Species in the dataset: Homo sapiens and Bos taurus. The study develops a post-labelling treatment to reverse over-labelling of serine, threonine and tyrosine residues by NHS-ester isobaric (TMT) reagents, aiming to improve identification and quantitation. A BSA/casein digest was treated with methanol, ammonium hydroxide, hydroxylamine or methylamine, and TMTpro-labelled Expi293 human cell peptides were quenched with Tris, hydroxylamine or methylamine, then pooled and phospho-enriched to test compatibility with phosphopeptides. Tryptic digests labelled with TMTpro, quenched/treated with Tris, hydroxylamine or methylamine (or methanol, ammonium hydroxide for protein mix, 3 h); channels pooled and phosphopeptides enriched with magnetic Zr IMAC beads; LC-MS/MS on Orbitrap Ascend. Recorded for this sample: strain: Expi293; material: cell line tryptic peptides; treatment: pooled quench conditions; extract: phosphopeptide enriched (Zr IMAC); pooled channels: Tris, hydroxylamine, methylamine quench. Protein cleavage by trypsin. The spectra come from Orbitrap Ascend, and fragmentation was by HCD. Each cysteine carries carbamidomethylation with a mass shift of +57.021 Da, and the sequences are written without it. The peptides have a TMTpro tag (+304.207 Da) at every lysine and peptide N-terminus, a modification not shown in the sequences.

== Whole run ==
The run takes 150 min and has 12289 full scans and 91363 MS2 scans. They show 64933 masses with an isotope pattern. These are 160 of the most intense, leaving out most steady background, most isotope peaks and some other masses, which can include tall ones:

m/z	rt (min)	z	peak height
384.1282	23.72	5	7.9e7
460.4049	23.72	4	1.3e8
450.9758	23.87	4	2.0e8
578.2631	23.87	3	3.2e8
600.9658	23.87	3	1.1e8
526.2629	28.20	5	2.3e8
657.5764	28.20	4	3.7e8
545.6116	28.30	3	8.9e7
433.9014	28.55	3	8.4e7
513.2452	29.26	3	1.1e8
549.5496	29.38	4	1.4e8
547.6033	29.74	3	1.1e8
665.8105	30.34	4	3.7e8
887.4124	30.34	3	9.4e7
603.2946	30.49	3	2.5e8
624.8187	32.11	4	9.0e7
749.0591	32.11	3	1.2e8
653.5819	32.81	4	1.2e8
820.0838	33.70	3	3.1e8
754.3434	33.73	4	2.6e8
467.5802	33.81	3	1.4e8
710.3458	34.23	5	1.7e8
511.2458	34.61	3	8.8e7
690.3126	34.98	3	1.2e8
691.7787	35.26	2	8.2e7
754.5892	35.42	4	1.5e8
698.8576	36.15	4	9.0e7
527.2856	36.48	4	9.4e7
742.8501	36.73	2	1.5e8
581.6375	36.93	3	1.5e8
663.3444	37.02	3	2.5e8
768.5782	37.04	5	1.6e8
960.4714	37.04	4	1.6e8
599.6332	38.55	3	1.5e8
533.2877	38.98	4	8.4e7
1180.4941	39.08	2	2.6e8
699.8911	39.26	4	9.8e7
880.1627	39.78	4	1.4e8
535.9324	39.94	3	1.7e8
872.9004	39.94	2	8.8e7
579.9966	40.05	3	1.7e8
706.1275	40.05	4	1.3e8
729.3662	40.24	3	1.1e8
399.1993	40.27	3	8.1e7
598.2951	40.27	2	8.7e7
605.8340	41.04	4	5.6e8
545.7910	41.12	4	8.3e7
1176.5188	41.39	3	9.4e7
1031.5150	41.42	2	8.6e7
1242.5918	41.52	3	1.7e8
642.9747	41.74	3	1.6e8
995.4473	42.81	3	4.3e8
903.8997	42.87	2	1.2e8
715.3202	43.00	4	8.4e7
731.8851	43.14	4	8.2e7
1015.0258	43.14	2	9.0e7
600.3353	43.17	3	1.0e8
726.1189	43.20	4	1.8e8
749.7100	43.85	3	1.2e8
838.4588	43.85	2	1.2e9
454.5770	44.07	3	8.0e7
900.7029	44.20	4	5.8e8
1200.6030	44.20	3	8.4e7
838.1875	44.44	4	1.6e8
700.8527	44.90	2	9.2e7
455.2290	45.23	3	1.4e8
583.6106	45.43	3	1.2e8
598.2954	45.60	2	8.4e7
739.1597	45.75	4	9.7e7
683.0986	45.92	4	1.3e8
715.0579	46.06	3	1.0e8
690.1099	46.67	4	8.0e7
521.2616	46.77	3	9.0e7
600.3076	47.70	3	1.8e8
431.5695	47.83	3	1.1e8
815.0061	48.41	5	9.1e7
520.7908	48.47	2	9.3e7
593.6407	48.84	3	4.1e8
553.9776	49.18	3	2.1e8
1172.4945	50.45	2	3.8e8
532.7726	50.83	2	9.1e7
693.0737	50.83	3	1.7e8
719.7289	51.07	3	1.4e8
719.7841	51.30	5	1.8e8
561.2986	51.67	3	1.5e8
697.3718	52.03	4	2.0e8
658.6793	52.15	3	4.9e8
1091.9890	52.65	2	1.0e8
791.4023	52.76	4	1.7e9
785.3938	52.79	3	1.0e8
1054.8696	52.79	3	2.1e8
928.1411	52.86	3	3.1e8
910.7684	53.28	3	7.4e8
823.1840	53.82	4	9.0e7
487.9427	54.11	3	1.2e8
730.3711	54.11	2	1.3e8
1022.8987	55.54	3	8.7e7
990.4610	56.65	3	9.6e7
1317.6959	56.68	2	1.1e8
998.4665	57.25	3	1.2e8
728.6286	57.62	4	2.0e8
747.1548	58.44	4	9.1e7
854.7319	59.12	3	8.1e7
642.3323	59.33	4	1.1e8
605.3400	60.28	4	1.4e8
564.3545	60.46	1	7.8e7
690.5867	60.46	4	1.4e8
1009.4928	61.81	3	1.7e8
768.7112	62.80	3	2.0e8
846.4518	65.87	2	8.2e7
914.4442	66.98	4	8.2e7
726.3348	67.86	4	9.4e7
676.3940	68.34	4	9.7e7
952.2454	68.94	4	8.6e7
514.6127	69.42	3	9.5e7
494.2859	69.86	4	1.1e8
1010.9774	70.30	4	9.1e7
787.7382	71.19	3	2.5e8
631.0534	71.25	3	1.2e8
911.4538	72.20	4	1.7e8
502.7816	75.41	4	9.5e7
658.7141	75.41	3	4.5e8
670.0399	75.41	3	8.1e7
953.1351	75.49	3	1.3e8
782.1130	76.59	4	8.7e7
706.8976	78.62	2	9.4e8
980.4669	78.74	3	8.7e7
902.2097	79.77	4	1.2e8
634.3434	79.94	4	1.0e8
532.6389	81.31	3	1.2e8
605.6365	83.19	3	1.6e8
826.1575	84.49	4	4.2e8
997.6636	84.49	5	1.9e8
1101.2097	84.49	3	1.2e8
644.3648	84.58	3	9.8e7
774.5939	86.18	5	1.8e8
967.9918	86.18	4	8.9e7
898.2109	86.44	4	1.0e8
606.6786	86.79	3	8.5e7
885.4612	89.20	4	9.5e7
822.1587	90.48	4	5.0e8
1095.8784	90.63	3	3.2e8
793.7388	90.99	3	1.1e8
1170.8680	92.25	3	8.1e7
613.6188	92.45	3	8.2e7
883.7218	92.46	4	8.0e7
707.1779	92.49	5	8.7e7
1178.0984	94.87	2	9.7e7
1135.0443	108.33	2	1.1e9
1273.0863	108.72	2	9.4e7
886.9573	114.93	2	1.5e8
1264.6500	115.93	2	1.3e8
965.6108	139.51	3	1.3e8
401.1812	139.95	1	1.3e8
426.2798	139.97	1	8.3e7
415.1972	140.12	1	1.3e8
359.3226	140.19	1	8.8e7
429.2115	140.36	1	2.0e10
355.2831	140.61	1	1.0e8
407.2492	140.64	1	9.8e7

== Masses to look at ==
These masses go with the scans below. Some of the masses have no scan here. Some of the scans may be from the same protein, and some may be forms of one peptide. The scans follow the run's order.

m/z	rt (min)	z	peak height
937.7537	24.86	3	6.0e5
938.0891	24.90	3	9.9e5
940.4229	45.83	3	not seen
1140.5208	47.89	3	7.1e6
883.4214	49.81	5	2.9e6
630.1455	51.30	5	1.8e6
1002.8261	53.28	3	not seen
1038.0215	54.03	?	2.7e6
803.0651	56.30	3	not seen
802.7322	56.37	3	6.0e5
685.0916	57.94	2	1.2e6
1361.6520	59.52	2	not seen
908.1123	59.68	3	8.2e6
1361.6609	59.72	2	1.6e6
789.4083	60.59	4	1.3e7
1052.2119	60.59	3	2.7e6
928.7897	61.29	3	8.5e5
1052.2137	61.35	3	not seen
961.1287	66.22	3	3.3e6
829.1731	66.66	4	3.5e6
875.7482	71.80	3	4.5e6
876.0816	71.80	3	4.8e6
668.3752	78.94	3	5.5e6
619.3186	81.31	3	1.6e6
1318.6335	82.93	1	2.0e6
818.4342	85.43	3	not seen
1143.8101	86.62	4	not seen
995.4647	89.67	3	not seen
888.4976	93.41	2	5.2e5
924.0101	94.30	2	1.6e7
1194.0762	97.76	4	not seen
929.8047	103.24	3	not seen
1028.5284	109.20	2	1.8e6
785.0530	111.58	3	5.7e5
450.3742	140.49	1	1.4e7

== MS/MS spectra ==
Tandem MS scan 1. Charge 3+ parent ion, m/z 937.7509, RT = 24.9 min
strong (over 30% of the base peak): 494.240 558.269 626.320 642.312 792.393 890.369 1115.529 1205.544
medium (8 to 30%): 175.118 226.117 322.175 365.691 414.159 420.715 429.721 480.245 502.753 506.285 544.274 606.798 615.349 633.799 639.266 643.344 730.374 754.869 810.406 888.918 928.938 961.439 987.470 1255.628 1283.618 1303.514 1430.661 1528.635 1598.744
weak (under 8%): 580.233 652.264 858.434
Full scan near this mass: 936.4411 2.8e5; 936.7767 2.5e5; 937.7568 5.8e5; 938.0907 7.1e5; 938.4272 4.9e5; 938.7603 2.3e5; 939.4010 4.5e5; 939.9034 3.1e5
Matches:
1. GSGHSQEQPAPQPSGGDPS[Phospho]PPQER | almost certain, 99%
Matched peaks: 175.118 y1 | 226.117 QP internal | 322.175 b4^2 | 365.691 b5^2 | 414.159 PSGGD internal | 420.715 b6-18^2 | 429.721 b6^2 | 494.240 b7^2 | 506.285 b3 | 558.269 b8^2 | 606.798 b9^2 | 615.349 a4 | 626.320 y5 | 633.799 b10-17^2 | 642.312 b10^2 | 643.344 b4 | 652.264 y12^2 | 730.374 b5 | 754.869 b12^2 | 792.393 y7-98 | 858.434 b6 | 890.369 y7 | 961.439 b17^2 | 987.470 b7 | 1115.529 b8 | 1205.544 y12-98 | 1255.628 a10 | 1283.618 b10 | 1303.514 y12 | 1430.661 y14-98 | 1528.635 y14 | 1598.744 y16-98

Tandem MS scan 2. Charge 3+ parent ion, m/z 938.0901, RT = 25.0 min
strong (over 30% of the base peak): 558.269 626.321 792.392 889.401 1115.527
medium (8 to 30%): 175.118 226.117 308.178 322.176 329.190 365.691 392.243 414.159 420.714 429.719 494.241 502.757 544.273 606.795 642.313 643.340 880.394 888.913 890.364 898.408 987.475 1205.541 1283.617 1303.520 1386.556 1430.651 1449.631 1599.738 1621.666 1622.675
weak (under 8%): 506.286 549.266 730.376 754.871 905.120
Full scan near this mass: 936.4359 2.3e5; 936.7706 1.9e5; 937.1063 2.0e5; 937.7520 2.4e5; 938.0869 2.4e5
Matches:
1. GSGHSQEQPAPQPSGGDPS[Phospho]PPQER with an M+1 precursor | almost certain, 98%
Matched peaks: 175.118 y1 | 226.117 QP internal | 322.176 b4^2 | 365.691 b5^2 | 414.159 PSGGD internal | 420.714 b6-18^2 | 429.719 b6^2 | 494.241 b7^2 | 506.286 b3 | 549.266 b8-18^2 | 558.269 b8^2 | 606.795 b9^2 | 626.321 y5 | 642.313 b10^2 | 643.340 b4 | 730.376 b5 | 754.871 b12^2 | 792.392 y7-98 | 890.364 y7 | 987.475 b7 | 1115.527 b8 | 1205.541 y12-98 | 1283.617 b10 | 1303.520 y12 | 1430.651 y14-98

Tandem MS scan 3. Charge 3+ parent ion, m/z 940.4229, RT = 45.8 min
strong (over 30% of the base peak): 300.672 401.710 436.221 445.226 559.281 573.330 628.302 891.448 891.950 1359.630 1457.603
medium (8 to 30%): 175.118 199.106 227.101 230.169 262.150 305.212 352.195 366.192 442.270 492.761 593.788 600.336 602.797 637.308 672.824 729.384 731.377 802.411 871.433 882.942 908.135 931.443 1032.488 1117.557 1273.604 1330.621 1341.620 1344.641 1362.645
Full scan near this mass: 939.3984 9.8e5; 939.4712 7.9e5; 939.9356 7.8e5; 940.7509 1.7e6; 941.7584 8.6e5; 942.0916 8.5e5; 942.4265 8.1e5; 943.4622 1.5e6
Matches:
1. HTGMASIDSSAPETTSDSS[Phospho]PTLSR | more likely than not, 80%
2. HTGMASIDSSAPETTSDS[Phospho]SPTLSR | less likely, 15%
Matched peaks (top candidate): 175.118 y1 | 199.106 PT internal | 227.101 PE internal | 262.150 y2 | 300.672 b3^2 | 305.212 tag ion | 366.192 b4^2 | 401.710 b5^2 | 436.221 b6-18^2 | 442.270 b1 | 445.226 b6^2 | 492.761 b7-18^2 | 559.281 b8^2 | 573.330 y5 | 593.788 b9-18^2 | 600.336 b3 | 602.797 b9^2 | 637.308 b10-18^2 | 672.824 b11-18^2 | 729.384 y7-98 | 731.377 b4 | 802.411 b5 | 871.433 b6-18 | 931.443 y9-98 | 1032.488 y10-98 | 1117.557 b8 | 1273.604 b10-18 | 1344.641 b11-18 | 1359.630 y13-98 | 1362.645 b11 | 1457.603 y13

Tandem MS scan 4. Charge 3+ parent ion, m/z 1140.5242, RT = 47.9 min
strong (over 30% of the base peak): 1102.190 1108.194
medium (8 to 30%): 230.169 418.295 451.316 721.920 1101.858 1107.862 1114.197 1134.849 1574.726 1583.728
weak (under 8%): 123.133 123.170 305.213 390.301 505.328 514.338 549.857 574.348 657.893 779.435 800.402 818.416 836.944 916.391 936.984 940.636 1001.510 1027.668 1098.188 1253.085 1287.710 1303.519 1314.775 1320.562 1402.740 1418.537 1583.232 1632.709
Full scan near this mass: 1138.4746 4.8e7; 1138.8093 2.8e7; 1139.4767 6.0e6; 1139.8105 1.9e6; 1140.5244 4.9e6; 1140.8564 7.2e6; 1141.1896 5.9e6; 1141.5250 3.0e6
Matches:
1. LSS[Phospho]EDEEEDEAEDDQSEASGKK | highly likely, 95%
Matched peaks: 305.213 tag ion | 390.301 a1 | 418.295 b1 | 451.316 y1 | 505.328 b2 | 514.338 y4^2 | 549.857 y5^2 | 574.348 b3-98 | 657.893 y7^2 | 721.920 y8^2 | 779.435 y9^2 | 818.416 b5-98 | 836.944 y10^2 | 916.391 b5 | 936.984 y12^2 | 940.636 y3 | 1001.510 y13^2 | 1027.668 y4 | 1107.862 precursor-98^3 | 1108.194 precursor-98^3 iso1 | 1134.849 precursor-17^3 | 1303.519 b8 | 1314.775 y7 | 1320.562 b9-98 | 1418.537 b9

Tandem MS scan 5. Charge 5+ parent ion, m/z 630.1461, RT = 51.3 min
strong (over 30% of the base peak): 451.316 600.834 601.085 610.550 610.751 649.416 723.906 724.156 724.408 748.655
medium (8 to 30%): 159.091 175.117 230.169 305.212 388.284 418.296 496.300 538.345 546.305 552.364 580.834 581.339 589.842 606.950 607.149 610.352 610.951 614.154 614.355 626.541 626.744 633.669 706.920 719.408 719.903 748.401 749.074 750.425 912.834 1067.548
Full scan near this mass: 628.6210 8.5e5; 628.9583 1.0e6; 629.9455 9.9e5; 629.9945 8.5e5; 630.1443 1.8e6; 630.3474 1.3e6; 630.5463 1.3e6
Matches:
1. ITSSTTGDKHFDKS[Phospho]PTK | almost certain, 98%
Matched peaks: 305.212 tag ion | 418.296 b1 | 451.316 y1 | 546.305 b10^3 | 552.364 y2 | 610.550 precursor-98^5 | 610.751 precursor-98^5 iso1 | 610.951 precursor-98^5 iso2 | 626.541 precursor-18^5 | 626.744 precursor-17^5 | 633.669 b12^3 | 649.416 y3 | 706.920 y7-98^2 | 750.425 b9^2 | 1067.548 b8

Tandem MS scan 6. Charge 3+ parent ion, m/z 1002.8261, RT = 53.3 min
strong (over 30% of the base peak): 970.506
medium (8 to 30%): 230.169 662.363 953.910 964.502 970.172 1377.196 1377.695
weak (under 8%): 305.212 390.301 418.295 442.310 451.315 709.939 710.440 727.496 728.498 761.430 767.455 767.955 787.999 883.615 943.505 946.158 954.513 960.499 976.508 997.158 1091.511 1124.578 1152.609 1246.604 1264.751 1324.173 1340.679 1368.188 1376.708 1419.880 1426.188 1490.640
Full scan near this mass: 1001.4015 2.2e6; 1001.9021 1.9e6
Matches:
1. IGGES[Phospho]VGDLMIRNIQLNHS[Phospho]GK | about even, 40%
Matched peaks: 305.212 tag ion | 390.301 a1 | 418.295 b1 | 451.315 y1 | 954.513 y13^2 | 970.172 precursor-98^3 | 997.158 precursor-17^3 | 1124.578 y17-98^2 | 1376.708 y9-18 | 1377.695 y9-17

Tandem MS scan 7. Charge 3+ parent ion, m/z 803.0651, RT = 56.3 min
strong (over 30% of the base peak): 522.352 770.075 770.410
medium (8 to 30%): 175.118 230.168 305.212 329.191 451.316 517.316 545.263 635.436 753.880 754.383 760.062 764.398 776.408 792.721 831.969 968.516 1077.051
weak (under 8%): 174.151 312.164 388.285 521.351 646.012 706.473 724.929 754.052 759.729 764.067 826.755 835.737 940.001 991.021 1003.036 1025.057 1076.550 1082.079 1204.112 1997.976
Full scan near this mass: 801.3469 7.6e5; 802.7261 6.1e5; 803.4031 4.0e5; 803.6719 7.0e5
Matches:
1. LKAESIS[Phospho]EEADSEPGR with an M+1 precursor | about even, 40%
2. LKAES[Phospho]ISEEADSEPGR with an M+1 precursor | less likely, 30%
Matched peaks (top candidate): 175.118 y1 | 305.212 tag ion | 312.164 y3-17 | 329.191 y3 | 545.263 y5 | 724.929 b8-98^2 | 770.075 precursor-98^3 | 770.410 precursor-98^3 iso1

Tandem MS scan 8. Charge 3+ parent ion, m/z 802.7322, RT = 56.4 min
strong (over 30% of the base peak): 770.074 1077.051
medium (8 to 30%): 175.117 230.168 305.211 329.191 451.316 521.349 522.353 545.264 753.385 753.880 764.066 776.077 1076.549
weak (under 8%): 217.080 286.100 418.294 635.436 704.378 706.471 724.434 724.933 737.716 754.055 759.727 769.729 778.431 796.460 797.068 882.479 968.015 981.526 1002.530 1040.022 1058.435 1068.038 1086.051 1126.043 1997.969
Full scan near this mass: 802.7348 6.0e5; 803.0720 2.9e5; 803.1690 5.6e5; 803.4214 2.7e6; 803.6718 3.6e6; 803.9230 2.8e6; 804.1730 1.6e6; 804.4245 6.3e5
Matches:
1. LKAESIS[Phospho]EEADSEPGR | more likely than not, 75%
2. LKAES[Phospho]ISEEADSEPGR | less likely, 10%
Matched peaks (top candidate): 175.117 y1 | 329.191 y3 | 418.294 b1 | 545.264 y5 | 724.933 b8-98^2 | 770.074 precursor-98^3 | 797.068 precursor-17^3 | 882.479 b11-98^2 | 1058.435 y10-98

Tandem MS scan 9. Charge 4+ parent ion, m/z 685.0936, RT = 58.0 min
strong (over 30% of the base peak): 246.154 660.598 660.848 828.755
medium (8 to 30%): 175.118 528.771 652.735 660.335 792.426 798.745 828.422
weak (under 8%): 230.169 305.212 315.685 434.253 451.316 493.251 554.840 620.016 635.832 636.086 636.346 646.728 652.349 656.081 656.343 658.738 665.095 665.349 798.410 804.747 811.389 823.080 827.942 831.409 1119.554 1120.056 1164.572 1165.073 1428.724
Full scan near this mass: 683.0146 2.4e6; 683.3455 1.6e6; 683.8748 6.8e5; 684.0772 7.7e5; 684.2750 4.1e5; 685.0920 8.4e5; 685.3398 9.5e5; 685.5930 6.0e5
Matches:
1. ELKEQYS[Phospho]DAPEEIRDAR | highly likely, 85%
2. ELKEQY[Phospho]SDAPEEIRDAR | less likely, 5%
Matched peaks (top candidate): 175.118 y1 | 246.154 y2 | 305.212 tag ion | 315.685 y5^2 | 434.253 b1 | 493.251 y8^2 | 528.771 y9^2 | 554.840 b4^2 | 660.598 precursor-98^4 | 660.848 precursor-98^4 iso1 | 792.426 b8-98^2 | 827.942 b9-98^2 | 831.409 b15^3

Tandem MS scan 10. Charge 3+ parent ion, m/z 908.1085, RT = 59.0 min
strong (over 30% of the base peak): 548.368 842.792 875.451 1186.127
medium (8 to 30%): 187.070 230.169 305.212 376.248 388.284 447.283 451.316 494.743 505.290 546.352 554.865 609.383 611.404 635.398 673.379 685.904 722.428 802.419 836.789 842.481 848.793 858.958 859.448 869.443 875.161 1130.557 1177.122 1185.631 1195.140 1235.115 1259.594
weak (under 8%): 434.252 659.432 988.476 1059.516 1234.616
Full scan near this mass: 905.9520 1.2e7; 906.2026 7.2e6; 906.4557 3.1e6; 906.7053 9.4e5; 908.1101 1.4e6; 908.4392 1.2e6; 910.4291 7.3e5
Matches:
1. AAVLS[Phospho]DS[Phospho]EDEEKASAK | highly likely, 90%
Matched peaks: 305.212 tag ion | 376.248 b1 | 447.283 b2 | 451.316 y1 | 546.352 b3 | 609.383 y3 | 659.432 b4 | 685.904 y7^2 | 875.451 precursor-98^3

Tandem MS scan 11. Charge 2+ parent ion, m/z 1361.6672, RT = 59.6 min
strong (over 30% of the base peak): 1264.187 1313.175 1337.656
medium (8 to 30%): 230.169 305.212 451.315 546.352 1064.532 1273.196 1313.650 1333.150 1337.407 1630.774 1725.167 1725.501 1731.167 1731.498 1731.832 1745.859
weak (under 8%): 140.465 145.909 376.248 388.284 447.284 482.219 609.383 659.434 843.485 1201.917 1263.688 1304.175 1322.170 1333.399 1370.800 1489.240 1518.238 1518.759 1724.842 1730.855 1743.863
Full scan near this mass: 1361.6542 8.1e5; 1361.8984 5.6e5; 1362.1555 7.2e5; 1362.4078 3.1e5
The same neutral mass as scan 10, in a different charge state. The peaks in common include that scan's b1, b2, b3, b4, y1 and y3.
Matches:
1. AAVLS[Phospho]DS[Phospho]EDEEKASAK | highly likely, 90%
Matched peaks: 305.212 tag ion | 376.248 b1 | 447.284 b2 | 451.315 y1 | 546.352 b3 | 609.383 y3 | 659.434 b4 | 843.485 b6-98 | 1370.800 y7

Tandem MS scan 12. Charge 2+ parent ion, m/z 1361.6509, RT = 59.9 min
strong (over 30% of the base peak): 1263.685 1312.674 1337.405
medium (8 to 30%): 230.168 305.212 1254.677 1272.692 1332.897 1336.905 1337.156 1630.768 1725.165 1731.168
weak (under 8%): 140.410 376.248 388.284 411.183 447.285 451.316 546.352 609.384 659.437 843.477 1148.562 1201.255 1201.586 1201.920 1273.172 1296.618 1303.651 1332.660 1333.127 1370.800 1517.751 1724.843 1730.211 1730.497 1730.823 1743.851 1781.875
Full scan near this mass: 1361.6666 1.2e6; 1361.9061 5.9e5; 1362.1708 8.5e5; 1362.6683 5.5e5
Same neutral mass as scan 10, at another charge. Shared peaks include scan 10's b1, b2, b3, b4, y1 and y3.
Matches:
1. AAVLS[Phospho]DS[Phospho]EDEEKASAK | almost certain, 99%
Matched peaks: 305.212 tag ion | 376.248 b1 | 447.285 b2 | 451.316 y1 | 546.352 b3 | 609.384 y3 | 659.437 b4 | 843.477 b6-98 | 1312.674 precursor-98^2 | 1370.800 y7 | 1781.875 y10

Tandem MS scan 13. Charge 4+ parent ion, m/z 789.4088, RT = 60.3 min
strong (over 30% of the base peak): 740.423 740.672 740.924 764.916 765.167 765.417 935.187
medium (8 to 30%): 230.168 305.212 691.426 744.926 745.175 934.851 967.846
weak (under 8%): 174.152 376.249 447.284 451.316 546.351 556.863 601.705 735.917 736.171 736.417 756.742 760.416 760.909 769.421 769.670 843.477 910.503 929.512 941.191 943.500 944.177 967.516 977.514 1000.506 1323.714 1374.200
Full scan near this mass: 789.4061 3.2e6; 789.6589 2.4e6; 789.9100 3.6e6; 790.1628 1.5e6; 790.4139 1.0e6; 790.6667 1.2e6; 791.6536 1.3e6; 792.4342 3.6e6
Relative to scan 11, the neutral mass is about 432.29 Da heavier. Shared peaks include scan 11's b1, b2, b3 and y1.
Matches:
1. AAVLS[Phospho]DS[Phospho]EDEEKASAKK | more likely than not, 65%
2. AAVLS[Phospho]DSEDEEKAS[Phospho]AKK | less likely, 15%
3. AAVLSDS[Phospho]EDEEKAS[Phospho]AKK | less likely, 5%
Matched peaks (top candidate): 305.212 tag ion | 376.249 b1 | 447.284 b2 | 451.316 y1 | 546.351 b3 | 556.863 y5^2 | 601.705 y8^3 | 764.916 precursor-98^4 | 765.167 precursor-98^4 iso1 | 765.417 precursor-98^4 iso2 | 843.477 b6-98

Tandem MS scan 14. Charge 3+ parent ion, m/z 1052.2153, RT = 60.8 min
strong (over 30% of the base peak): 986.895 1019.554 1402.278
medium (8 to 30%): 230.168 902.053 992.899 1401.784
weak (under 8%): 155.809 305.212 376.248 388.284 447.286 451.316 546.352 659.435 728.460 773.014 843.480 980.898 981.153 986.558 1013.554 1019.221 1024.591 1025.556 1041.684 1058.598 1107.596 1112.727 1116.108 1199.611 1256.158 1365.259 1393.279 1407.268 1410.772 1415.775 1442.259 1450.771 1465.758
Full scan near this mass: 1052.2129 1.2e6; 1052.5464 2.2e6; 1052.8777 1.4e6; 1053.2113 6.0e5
Compared with scan 11, the neutral mass is about 432.30 Da heavier. The peaks in common include scan 11's b1, b2, b3, b4 and y1. Moved by the same mass: scan 11's y3 to 1041.684 (y4 here).
Matches:
1. AAVLS[Phospho]DS[Phospho]EDEEKASAKK | almost certain, 99%
Matched peaks: 305.212 tag ion | 376.248 b1 | 447.286 b2 | 451.316 y1 | 546.352 b3 | 659.435 b4 | 728.460 b5-98 | 773.014 y6^2 | 843.480 b6-98 | 902.053 y8^2 | 1019.554 precursor-98^3 | 1041.684 y4 | 1058.598 y11-98^2 | 1107.596 y11^2 | 1112.727 y5 | 1116.108 y12-98^2 | 1199.611 y13-98^2 | 1256.158 y14-98^2

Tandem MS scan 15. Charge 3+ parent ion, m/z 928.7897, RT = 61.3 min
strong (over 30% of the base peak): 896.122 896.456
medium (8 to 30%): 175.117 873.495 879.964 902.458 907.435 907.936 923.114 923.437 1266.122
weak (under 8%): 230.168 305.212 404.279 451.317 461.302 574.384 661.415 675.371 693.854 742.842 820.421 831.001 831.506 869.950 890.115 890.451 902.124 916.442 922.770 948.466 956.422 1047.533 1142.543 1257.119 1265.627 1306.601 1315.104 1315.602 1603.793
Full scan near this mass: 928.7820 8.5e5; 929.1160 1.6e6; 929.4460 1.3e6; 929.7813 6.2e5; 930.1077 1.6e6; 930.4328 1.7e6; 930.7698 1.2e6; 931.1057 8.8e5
Matches:
1. VGLSPDSPAGDRNS[Phospho]VGSEGSVGSIR | highly likely, 90%
Matched peaks: 175.117 y1 | 305.212 tag ion | 404.279 b1 | 461.302 b2 | 574.384 b3 | 661.415 b4 | 675.371 y7 | 693.854 y14-98^2 | 742.842 y14^2 | 820.421 b14-98^2 | 869.950 b15-98^2 | 873.495 b6 | 896.122 precursor-98^3 | 896.456 precursor-98^3 iso1 | 907.435 y19-98^2 | 907.936 y19-98^2 iso1 | 922.770 precursor-18^3 | 948.466 y10 | 956.422 y19^2 | 1047.533 y11

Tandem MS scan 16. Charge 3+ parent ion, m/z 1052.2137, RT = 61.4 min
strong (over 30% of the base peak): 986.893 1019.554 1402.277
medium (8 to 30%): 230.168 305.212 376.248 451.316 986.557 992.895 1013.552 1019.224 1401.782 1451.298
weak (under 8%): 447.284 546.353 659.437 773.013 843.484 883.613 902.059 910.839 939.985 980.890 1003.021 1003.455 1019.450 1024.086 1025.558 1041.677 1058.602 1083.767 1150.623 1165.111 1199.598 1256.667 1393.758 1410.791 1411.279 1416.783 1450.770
The same precursor as scan 14. Shared peaks include that scan's b1, b2, b3, b4, y1, y4, y6^2 and y8^2.
Matches:
1. AAVLS[Phospho]DS[Phospho]EDEEKASAKK | almost certain, 99%
Matched peaks: 305.212 tag ion | 376.248 b1 | 447.284 b2 | 451.316 y1 | 546.353 b3 | 659.437 b4 | 773.013 y6^2 | 843.484 b6-98 | 883.613 y2 | 902.059 y8^2 | 1019.554 precursor-98^3 | 1024.086 y10^2 | 1041.677 y4 | 1058.602 y11-98^2 | 1165.111 y12^2 | 1199.598 y13-98^2

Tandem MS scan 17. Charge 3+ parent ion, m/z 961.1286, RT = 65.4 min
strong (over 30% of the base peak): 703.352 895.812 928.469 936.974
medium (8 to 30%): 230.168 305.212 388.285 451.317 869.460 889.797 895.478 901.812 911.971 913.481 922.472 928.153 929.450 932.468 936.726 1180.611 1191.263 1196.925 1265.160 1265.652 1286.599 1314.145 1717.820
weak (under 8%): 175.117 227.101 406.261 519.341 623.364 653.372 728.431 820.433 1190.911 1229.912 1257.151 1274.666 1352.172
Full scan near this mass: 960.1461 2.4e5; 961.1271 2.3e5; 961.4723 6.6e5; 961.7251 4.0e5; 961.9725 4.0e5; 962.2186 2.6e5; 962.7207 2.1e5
Matches:
1. TIAS[Phospho]DS[Phospho]EEEAGKELSDK | highly likely, 90%
Matched peaks: 305.212 tag ion | 406.261 b1 | 451.317 y1 | 519.341 b2 | 653.372 y3 | 728.431 y8^2 | 913.481 y11-17^2 | 928.469 precursor-98^3

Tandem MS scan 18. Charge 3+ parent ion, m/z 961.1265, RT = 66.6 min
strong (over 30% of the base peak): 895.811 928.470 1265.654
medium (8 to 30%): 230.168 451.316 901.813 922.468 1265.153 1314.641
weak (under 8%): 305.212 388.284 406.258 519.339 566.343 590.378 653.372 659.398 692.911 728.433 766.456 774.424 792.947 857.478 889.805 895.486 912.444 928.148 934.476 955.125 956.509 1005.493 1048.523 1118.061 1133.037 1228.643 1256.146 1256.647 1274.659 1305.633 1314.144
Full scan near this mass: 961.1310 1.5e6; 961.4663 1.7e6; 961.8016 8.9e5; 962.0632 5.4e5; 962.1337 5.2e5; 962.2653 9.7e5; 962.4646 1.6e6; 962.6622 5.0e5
Same precursor as scan 17. The peaks in common include that scan's b1, b2, y1, y3 and y8^2.
Matches:
1. TIAS[Phospho]DS[Phospho]EEEAGKELSDK | almost certain, 99%
Matched peaks: 305.212 tag ion | 406.258 b1 | 451.316 y1 | 519.339 b2 | 566.343 y2 | 590.378 b3 | 653.372 y3 | 659.398 b4-98 | 692.911 y7^2 | 728.433 y8^2 | 766.456 y4 | 774.424 b5-98 | 792.947 y9^2 | 857.478 y10^2 | 895.486 y5 | 928.470 precursor-98^3 | 955.125 precursor-18^3 | 956.509 y12-98^2 | 1005.493 y12^2 | 1133.037 y15-98^2

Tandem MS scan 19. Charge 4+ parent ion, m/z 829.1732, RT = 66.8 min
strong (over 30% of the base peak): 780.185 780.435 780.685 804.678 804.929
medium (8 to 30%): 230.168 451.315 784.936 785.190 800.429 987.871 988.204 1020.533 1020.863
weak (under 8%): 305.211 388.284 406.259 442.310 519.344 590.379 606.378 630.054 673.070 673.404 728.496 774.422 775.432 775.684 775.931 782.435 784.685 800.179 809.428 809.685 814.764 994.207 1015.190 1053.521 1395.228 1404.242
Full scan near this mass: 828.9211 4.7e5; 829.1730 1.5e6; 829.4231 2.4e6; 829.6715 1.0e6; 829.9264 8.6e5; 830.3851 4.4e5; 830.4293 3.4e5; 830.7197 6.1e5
Matches:
1. TIAS[Phospho]DSEEEAGKELS[Phospho]DKK | about even, 45%
2. TIAS[Phospho]DS[Phospho]EEEAGKELSDKK | less likely, 25%
3. TIASDS[Phospho]EEEAGKELS[Phospho]DKK | less likely, 20%
Matched peaks (top candidate): 305.211 tag ion | 406.259 b1 | 442.310 y2^2 | 451.315 y1 | 519.344 b2 | 590.379 b3 | 774.422 b5-98 | 804.678 precursor-98^4 | 804.929 precursor-98^4 iso1 | 814.764 y13^3

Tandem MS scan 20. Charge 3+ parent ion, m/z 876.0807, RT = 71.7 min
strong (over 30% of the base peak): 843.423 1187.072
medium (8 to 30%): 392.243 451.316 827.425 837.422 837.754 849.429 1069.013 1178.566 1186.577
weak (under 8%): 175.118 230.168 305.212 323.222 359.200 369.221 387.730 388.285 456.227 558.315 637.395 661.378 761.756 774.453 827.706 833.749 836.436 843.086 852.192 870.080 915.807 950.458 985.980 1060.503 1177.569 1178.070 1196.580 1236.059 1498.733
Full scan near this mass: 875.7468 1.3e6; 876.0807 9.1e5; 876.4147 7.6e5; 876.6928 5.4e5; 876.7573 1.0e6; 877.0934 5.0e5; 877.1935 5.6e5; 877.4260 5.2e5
Matches:
1. SPS[Phospho]ASSLSSMSSVASSVSSRPSR with an M+1 precursor | less likely, 10%
2. SPSAS[Phospho]SLSSMSSVASSVSSRPSR with an M+1 precursor | less likely, 5%
3. SPSASSLSSMSSVASSVS[Phospho]SRPSR with an M+1 precursor | less likely, 5%
4. SPSASSLSSMSSVASSVSS[Phospho]RPSR with an M+1 precursor | less likely, 5%
Matched peaks (top candidate): 175.118 y1 | 305.212 tag ion | 359.200 y3 | 392.243 b1 | 558.315 b3-98 | 843.086 precursor-98^3 | 843.423 precursor-98^3 iso1 | 870.080 precursor-17^3

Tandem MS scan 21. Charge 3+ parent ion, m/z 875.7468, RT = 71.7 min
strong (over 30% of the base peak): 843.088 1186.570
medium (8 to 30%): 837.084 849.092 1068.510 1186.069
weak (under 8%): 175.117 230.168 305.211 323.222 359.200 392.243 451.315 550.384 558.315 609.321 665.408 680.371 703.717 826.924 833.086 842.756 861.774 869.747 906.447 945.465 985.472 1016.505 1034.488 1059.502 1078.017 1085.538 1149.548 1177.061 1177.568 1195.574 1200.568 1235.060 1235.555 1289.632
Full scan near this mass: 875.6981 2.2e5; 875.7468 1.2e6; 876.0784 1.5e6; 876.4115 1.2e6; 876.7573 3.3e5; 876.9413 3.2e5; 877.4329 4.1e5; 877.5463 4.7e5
Matches:
1. SPS[Phospho]ASSLSSMSSVASSVSSRPSR | about even, 45%
2. SPSAS[Phospho]SLSSMSSVASSVSSRPSR | less likely, 10%
Matched peaks (top candidate): 175.117 y1 | 305.211 tag ion | 359.200 y3 | 392.243 b1 | 558.315 b3-98 | 843.088 precursor-98^3 | 869.747 precursor-18^3 | 906.447 y18^2 | 945.465 y9-17 | 985.472 y20^2 | 1016.505 y10-17 | 1068.510 y22-98^2 | 1289.632 y13-17

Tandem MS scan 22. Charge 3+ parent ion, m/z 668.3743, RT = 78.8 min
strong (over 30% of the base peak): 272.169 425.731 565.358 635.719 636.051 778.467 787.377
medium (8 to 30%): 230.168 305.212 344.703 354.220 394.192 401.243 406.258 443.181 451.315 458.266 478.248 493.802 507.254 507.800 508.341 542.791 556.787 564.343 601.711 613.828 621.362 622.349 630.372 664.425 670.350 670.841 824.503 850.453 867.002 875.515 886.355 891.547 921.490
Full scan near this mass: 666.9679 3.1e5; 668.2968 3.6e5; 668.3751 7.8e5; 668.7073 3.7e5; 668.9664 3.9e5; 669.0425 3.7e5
Matches:
1. RASS[Phospho]LNVLNVGGK | more likely than not, 75%
2. RAS[Phospho]SLNVLNVGGK | less likely, 25%
Matched peaks (top candidate): 305.212 tag ion | 344.703 b4-98^2 | 401.243 b5-98^2 | 451.315 y1 | 458.266 b6-98^2 | 507.254 b6^2 | 507.800 b7-98^2 | 508.341 y2 | 556.787 b7^2 | 564.343 b8-98^2 | 565.358 y3 | 621.362 b9-98^2 | 635.719 precursor-98^3 | 636.051 precursor-98^3 iso1 | 664.425 y4 | 670.350 b9^2 | 778.467 y5 | 891.547 y6

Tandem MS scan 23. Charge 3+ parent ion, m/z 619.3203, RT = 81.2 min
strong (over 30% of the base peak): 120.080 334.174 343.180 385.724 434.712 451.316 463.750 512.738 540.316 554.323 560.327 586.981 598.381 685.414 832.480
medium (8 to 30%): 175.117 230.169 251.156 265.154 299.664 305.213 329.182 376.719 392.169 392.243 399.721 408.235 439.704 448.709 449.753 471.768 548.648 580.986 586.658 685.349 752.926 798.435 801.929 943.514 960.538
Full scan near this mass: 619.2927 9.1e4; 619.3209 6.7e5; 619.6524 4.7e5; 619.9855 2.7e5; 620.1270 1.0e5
Matches:
1. SHS[Phospho]SIQFSFK | highly likely, 95%
Matched peaks: 120.080 F immonium | 265.154 b2^2 | 299.664 b3-98^2 | 305.213 tag ion | 343.180 b4-98^2 | 392.169 b4^2 | 392.243 b1 | 399.721 b5-98^2 | 408.235 y4-17^2 | 439.704 b5-18^2 | 448.709 b5^2 | 451.316 y1 | 463.750 b6-98^2 | 471.768 y5-18^2 | 512.738 b6^2 | 586.658 precursor-98^3 | 598.381 y2 | 685.349 b4-98 | 685.414 y3 | 798.435 b5-98 | 832.480 y4 | 943.514 y5-17 | 960.538 y5

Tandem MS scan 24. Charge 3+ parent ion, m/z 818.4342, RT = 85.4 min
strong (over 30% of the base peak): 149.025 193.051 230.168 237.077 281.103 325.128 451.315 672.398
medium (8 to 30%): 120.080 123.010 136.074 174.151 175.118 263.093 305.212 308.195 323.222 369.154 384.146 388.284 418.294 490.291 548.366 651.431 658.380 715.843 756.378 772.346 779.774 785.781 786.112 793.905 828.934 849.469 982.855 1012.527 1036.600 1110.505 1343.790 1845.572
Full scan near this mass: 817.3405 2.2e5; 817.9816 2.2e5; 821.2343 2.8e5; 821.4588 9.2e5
Matches:
1. ANVS[Phospho]PEQPPLFTHTVK | highly likely, 90%
Matched peaks: 120.080 F immonium | 305.212 tag ion | 308.195 PPL internal | 451.315 y1 | 490.291 b2 | 651.431 y3 | 658.380 b4-98 | 672.398 y9^2 | 785.781 precursor-98^3 | 786.112 precursor-98^3 iso1 | 849.469 y12^2 | 1012.527 b7-98 | 1036.600 y6 | 1110.505 b7 | 1343.790 y9

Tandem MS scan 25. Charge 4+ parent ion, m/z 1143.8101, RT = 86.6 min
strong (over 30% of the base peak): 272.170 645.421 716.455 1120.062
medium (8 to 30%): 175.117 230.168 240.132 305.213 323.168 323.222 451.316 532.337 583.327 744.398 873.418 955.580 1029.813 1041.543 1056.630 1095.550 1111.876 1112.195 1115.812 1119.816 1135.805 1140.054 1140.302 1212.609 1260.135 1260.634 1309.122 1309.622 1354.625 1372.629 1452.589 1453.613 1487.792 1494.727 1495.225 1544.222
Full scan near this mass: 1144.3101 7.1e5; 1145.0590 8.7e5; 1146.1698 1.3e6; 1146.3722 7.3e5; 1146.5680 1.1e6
Matches:
1. VQLAPAAAMDEVTFRS[Phospho]DTVLSDVHLYT[Phospho]PNHRHLM[Oxidation]VR with an M+2 precursor | less likely, 10%
2. VQLAPAAAMDEVTFRSDTVLS[Phospho]DVHLYT[Phospho]PNHRHLM[Oxidation]VR with an M+2 precursor | less likely, 5%
3. VQLAPAAAMDEVTFRS[Phospho]DTVLS[Phospho]DVHLYTPNHRHLM[Oxidation]VR with an M+2 precursor | less likely, 5%
4. VQLAPAAAMDEVTFRSDT[Phospho]VLSDVHLYT[Phospho]PNHRHLM[Oxidation]VR with an M+2 precursor | less likely, 5%
Matched peaks (top candidate): 175.117 y1 | 240.132 APA internal | 305.213 tag ion | 532.337 b2 | 645.421 b3 | 716.455 b4 | 955.580 b7 | 1095.550 b18-98^2

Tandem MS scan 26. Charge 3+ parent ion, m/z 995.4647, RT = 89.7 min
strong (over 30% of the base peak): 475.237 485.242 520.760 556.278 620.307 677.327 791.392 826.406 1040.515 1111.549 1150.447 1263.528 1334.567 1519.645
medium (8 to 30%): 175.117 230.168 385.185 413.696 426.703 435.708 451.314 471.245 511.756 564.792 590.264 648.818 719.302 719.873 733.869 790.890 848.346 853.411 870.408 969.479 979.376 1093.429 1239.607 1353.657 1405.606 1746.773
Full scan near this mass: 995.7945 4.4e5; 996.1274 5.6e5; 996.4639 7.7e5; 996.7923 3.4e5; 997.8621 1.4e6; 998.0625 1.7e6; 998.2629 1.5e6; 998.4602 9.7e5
Matches:
1. TSTEPQYGQGILSQDAWES[Phospho]LFSR | less likely, 35%
2. TSTEPQYGQGILSQDAWESLFS[Phospho]R | less likely, 10%
3. TSTEPQYGQGILS[Phospho]QDAWESLFSR | less likely, 10%
Matched peaks (top candidate): 175.117 y1 | 1111.549 b7 | 1353.657 b10 | 1405.606 y11

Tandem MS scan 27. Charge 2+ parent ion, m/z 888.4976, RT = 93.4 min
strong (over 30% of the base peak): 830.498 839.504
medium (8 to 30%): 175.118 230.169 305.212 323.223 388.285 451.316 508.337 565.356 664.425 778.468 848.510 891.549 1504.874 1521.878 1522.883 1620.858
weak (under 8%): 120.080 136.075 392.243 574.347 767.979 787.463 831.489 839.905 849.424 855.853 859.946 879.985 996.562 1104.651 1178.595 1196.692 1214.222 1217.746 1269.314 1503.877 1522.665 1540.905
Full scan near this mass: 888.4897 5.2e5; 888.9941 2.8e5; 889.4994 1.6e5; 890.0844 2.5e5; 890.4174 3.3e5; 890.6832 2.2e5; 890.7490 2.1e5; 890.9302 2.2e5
Matches:
1. SS[Phospho]LNVLNVGGK | almost certain, 98%
Matched peaks: 305.212 tag ion | 392.243 b1 | 451.316 y1 | 508.337 y2 | 565.356 y3 | 574.347 b3-98 | 664.425 y4 | 778.468 y5 | 787.463 b5-98 | 839.504 precursor-98^2 | 879.985 precursor-17^2 | 891.549 y6 | 1104.651 y8 | 1217.746 y9

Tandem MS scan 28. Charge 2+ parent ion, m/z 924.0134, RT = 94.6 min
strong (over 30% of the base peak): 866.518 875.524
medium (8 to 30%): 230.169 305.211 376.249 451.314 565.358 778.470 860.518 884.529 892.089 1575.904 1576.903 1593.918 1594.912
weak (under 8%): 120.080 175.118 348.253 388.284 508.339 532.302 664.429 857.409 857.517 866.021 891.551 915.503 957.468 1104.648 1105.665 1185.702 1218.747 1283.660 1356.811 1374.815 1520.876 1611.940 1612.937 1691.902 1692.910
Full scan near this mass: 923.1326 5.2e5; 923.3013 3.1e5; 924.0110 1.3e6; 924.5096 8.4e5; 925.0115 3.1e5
Relative to scan 27, this peptide measures about 71.03 Da heavier. Recurring here: scan 27's y1, y2, y3, y4, y5, y6 and y8.
Matches:
1. ASS[Phospho]LNVLNVGGK | more likely than not, 75%
2. AS[Phospho]SLNVLNVGGK | less likely, 20%
Matched peaks (top candidate): 305.211 tag ion | 348.253 a1 | 376.249 b1 | 451.314 y1 | 508.339 y2 | 532.302 b3-98 | 565.358 y3 | 664.429 y4 | 778.470 y5 | 857.409 b5 | 891.551 y6 | 915.503 precursor-17^2 | 1104.648 y8

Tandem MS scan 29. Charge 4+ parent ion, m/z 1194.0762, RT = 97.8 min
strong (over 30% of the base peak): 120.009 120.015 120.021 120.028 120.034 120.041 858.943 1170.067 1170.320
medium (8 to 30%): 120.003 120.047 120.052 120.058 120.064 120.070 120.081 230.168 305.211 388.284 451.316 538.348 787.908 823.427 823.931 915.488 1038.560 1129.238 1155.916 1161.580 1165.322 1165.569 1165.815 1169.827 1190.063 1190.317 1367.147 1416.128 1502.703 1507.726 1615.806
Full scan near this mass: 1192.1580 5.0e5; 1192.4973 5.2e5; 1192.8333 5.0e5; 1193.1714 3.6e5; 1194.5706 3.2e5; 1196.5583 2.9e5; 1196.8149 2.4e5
Matches:
1. MKVEMMSEAALNGNGDDLNNYDS[Phospho]DDQEKQSK | less likely, 30%
2. MKVEMMSEAALNGNGDDLNNY[Phospho]DSDDQEKQSK | less likely, 25%
Matched peaks (top candidate): 305.211 tag ion | 451.316 y1 | 538.348 y2 | 787.908 b8^2 | 823.427 b9^2 | 823.931 b9^2 iso1 | 858.943 b10^2 | 915.488 b11^2 | 1502.703 b22-17^2

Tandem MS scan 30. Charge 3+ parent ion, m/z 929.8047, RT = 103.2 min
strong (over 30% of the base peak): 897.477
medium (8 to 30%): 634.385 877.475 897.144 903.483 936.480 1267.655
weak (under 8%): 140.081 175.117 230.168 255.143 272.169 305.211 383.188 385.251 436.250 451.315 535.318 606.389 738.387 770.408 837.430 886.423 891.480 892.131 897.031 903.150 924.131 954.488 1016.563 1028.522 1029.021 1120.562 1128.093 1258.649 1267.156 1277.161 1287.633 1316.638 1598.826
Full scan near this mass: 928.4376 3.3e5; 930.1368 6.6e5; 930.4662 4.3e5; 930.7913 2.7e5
Matches:
1. MVVPGLDGAQIPRDPS[Phospho]QQELPR | highly likely, 90%
Matched peaks: 175.117 y1 | 255.143 y2-17 | 272.169 y2 | 305.211 tag ion | 383.188 PGLD internal | 385.251 y3 | 436.250 b1 | 535.318 b2 | 606.389 a3 | 634.385 b3 | 770.408 y6 | 837.430 y15-98^2 | 877.475 b14^2 | 886.423 y15^2 | 897.144 precursor-98^3 | 924.131 precursor-17^3 | 936.480 y8-98 | 1016.563 b7 | 1028.522 y19-98^2 | 1029.021 y19-98^2 iso1

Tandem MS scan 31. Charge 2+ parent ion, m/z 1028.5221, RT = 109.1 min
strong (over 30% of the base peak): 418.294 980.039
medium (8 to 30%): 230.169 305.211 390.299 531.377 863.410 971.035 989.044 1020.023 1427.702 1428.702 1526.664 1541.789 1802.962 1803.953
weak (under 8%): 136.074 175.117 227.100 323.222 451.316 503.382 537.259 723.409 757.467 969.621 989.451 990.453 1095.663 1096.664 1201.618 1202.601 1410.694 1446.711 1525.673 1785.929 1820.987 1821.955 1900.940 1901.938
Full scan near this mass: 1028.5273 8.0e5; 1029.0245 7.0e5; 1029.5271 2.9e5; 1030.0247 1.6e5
Matches:
1. IIPELVGS[Phospho]PTQSTSSR | highly likely, 90%
Matched peaks: 175.117 y1 | 305.211 tag ion | 390.299 a1 | 418.294 b1 | 503.382 a2 | 531.377 b2 | 537.259 y5 | 757.467 b4 | 863.410 y8 | 969.621 b6 | 989.451 y10-98 | 990.453 y10-98 iso1 | 1095.663 b8-98 | 1427.702 y14-98 | 1525.673 y14

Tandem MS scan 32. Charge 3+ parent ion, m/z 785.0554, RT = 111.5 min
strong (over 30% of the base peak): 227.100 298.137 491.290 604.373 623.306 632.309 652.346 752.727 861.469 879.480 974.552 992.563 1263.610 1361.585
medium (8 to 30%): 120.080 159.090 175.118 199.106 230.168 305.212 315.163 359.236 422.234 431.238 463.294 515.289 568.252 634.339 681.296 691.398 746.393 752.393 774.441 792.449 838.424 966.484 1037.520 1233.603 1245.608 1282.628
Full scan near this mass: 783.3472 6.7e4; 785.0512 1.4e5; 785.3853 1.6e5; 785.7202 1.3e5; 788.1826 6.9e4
Matches:
1. WLSTSIPEAQWHSS[Phospho]LAR | about even, 60%
2. WLSTSIPEAQWHS[Phospho]SLAR | less likely, 35%
Matched peaks (top candidate): 159.090 W immonium | 175.118 y1 | 199.106 PE-28 internal | 227.100 PE internal | 298.137 PEA internal | 305.212 tag ion | 359.236 y3 | 463.294 a1 | 491.290 b1 | 515.289 y5-98 | 568.252 y9^2 | 604.373 b2 | 632.309 y11-98^2 | 652.346 y6-98 | 681.296 y11^2 | 691.398 b3 | 752.393 precursor-98^3 | 752.727 precursor-98^3 iso1 | 774.441 b4-18 | 792.449 b4 | 838.424 y7-98 | 861.469 b5-18 | 879.480 b5 | 966.484 y8-98 | 974.552 b6-18 | 992.563 b6 | 1037.520 y9-98 | 1263.610 y11-98 | 1361.585 y11

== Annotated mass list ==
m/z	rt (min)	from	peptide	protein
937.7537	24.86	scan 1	GSGHSQEQPAPQPSGGDPS[Phospho]PPQER	CASKIN2
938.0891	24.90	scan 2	GSGHSQEQPAPQPSGGDPS[Phospho]PPQER with an M+1 precursor	CASKIN2
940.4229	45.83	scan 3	HTGMASIDSSAPETTSDSS[Phospho]PTLSR (site uncertain)	ZSWIM8
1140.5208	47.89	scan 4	LSS[Phospho]EDEEEDEAEDDQSEASGKK	NGDN
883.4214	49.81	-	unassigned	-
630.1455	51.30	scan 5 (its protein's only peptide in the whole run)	ITSSTTGDKHFDKS[Phospho]PTK	SCAPER (rests on one peptide)
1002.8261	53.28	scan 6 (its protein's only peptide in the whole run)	IGGES[Phospho]VGDLMIRNIQLNHS[Phospho]GK (only a guess)	CNTN6, if the peptide is right (rests on one peptide)
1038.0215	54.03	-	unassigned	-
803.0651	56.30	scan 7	LKAESIS[Phospho]EEADSEPGR with an M+1 precursor (only a guess)	BRWD1, if the peptide is right
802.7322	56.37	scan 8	LKAESIS[Phospho]EEADSEPGR (site uncertain)	BRWD1
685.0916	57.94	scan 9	ELKEQYS[Phospho]DAPEEIRDAR (site uncertain)	NGDN
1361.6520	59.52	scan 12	AAVLS[Phospho]DS[Phospho]EDEEKASAK	IWS1
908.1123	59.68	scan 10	AAVLS[Phospho]DS[Phospho]EDEEKASAK	IWS1
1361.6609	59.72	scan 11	AAVLS[Phospho]DS[Phospho]EDEEKASAK	IWS1
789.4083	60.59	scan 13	AAVLS[Phospho]DS[Phospho]EDEEKASAKK (site uncertain)	IWS1
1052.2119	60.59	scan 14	AAVLS[Phospho]DS[Phospho]EDEEKASAKK	IWS1
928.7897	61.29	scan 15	VGLSPDSPAGDRNS[Phospho]VGSEGSVGSIR	CASKIN2
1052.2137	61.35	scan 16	AAVLS[Phospho]DS[Phospho]EDEEKASAKK	IWS1
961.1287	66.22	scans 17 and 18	TIAS[Phospho]DS[Phospho]EEEAGKELSDK	IWS1
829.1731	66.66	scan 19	TIAS[Phospho]DSEEEAGKELS[Phospho]DKK (site uncertain)	IWS1
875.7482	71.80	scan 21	SPS[Phospho]ASSLSSMSSVASSVSSRPSR (only a guess)	CLIP1, if the peptide is right
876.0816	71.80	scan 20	SPS[Phospho]ASSLSSMSSVASSVSSRPSR with an M+1 precursor (only a guess)	CLIP1, if the peptide is right
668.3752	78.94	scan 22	RASS[Phospho]LNVLNVGGK (site uncertain)	KLC1 (or a close relative)
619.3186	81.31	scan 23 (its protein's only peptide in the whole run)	SHS[Phospho]SIQFSFK	DOP1A (rests on one peptide)
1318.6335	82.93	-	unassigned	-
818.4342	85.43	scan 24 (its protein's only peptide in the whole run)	ANVS[Phospho]PEQPPLFTHTVK	ANKRD36 (or a close relative) (rests on one peptide)
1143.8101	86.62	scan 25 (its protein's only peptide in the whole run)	VQLAPAAAMDEVTFRS[Phospho]DTVLSDVHLYT[Phospho]PNHRHLM[Oxidation]VR with an M+2 precursor (only a guess)	METTL22, if the peptide is right (rests on one peptide)
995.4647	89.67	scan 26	TSTEPQYGQGILSQDAWES[Phospho]LFSR (only a guess)	FASN, if the peptide is right
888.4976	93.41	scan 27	SS[Phospho]LNVLNVGGK	KLC1 (or a close relative)
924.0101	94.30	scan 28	ASS[Phospho]LNVLNVGGK (site uncertain)	KLC1 (or a close relative)
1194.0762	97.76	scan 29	MKVEMMSEAALNGNGDDLNNYDS[Phospho]DDQEKQSK (only a guess)	CLIP1, if the peptide is right
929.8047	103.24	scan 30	MVVPGLDGAQIPRDPS[Phospho]QQELPR	FASN
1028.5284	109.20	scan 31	IIPELVGS[Phospho]PTQSTSSR	BRWD1
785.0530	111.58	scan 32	WLSTSIPEAQWHSS[Phospho]LAR (site uncertain)	FASN
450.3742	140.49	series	probably an ethoxylated polymer, in a series 44.026 Da apart in neutral mass	-

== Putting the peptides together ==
- Scans 1, 2 and 15: 2 peptides of Caskin-2 (CASKIN2, Q8WXE0). These scans cover residues 390-414 and 707-730 of its 1202 residues.
- Scans 4 and 9: 2 peptides of Neuroguidin (NGDN, Q8NEJ9). These scans cover residues 141-162 and 208-224 of its 315 residues.
- Scans 8 and 31: 2 peptides of Bromodomain and WD repeat-containing protein 1 (BRWD1, Q9NSI6). These scans cover residues 1468-1483 and 1782-1797 of its 2320 residues. Scan 7 may belong here too.
- Scans 10, 11, 12, 13, 14, 16, 17, 18 and 19: 4 peptides of Protein IWS1 homolog (IWS1, Q96ST2). These scans cover residues 394-410 and 435-452 of its 819 residues.
- Scans 22, 27 and 28: 3 peptides of Isoform J of Kinesin light chain 1 (KLC1, Q07866-4). These scans cover residues 597-609 of its 637 residues. Each could also come from a close relative.
- Scans 30 and 32: 2 peptides of Fatty acid synthase (FASN, P49327). These scans cover residues 712-728 and 1159-1180 of its 2511 residues. Scan 26 may belong here too.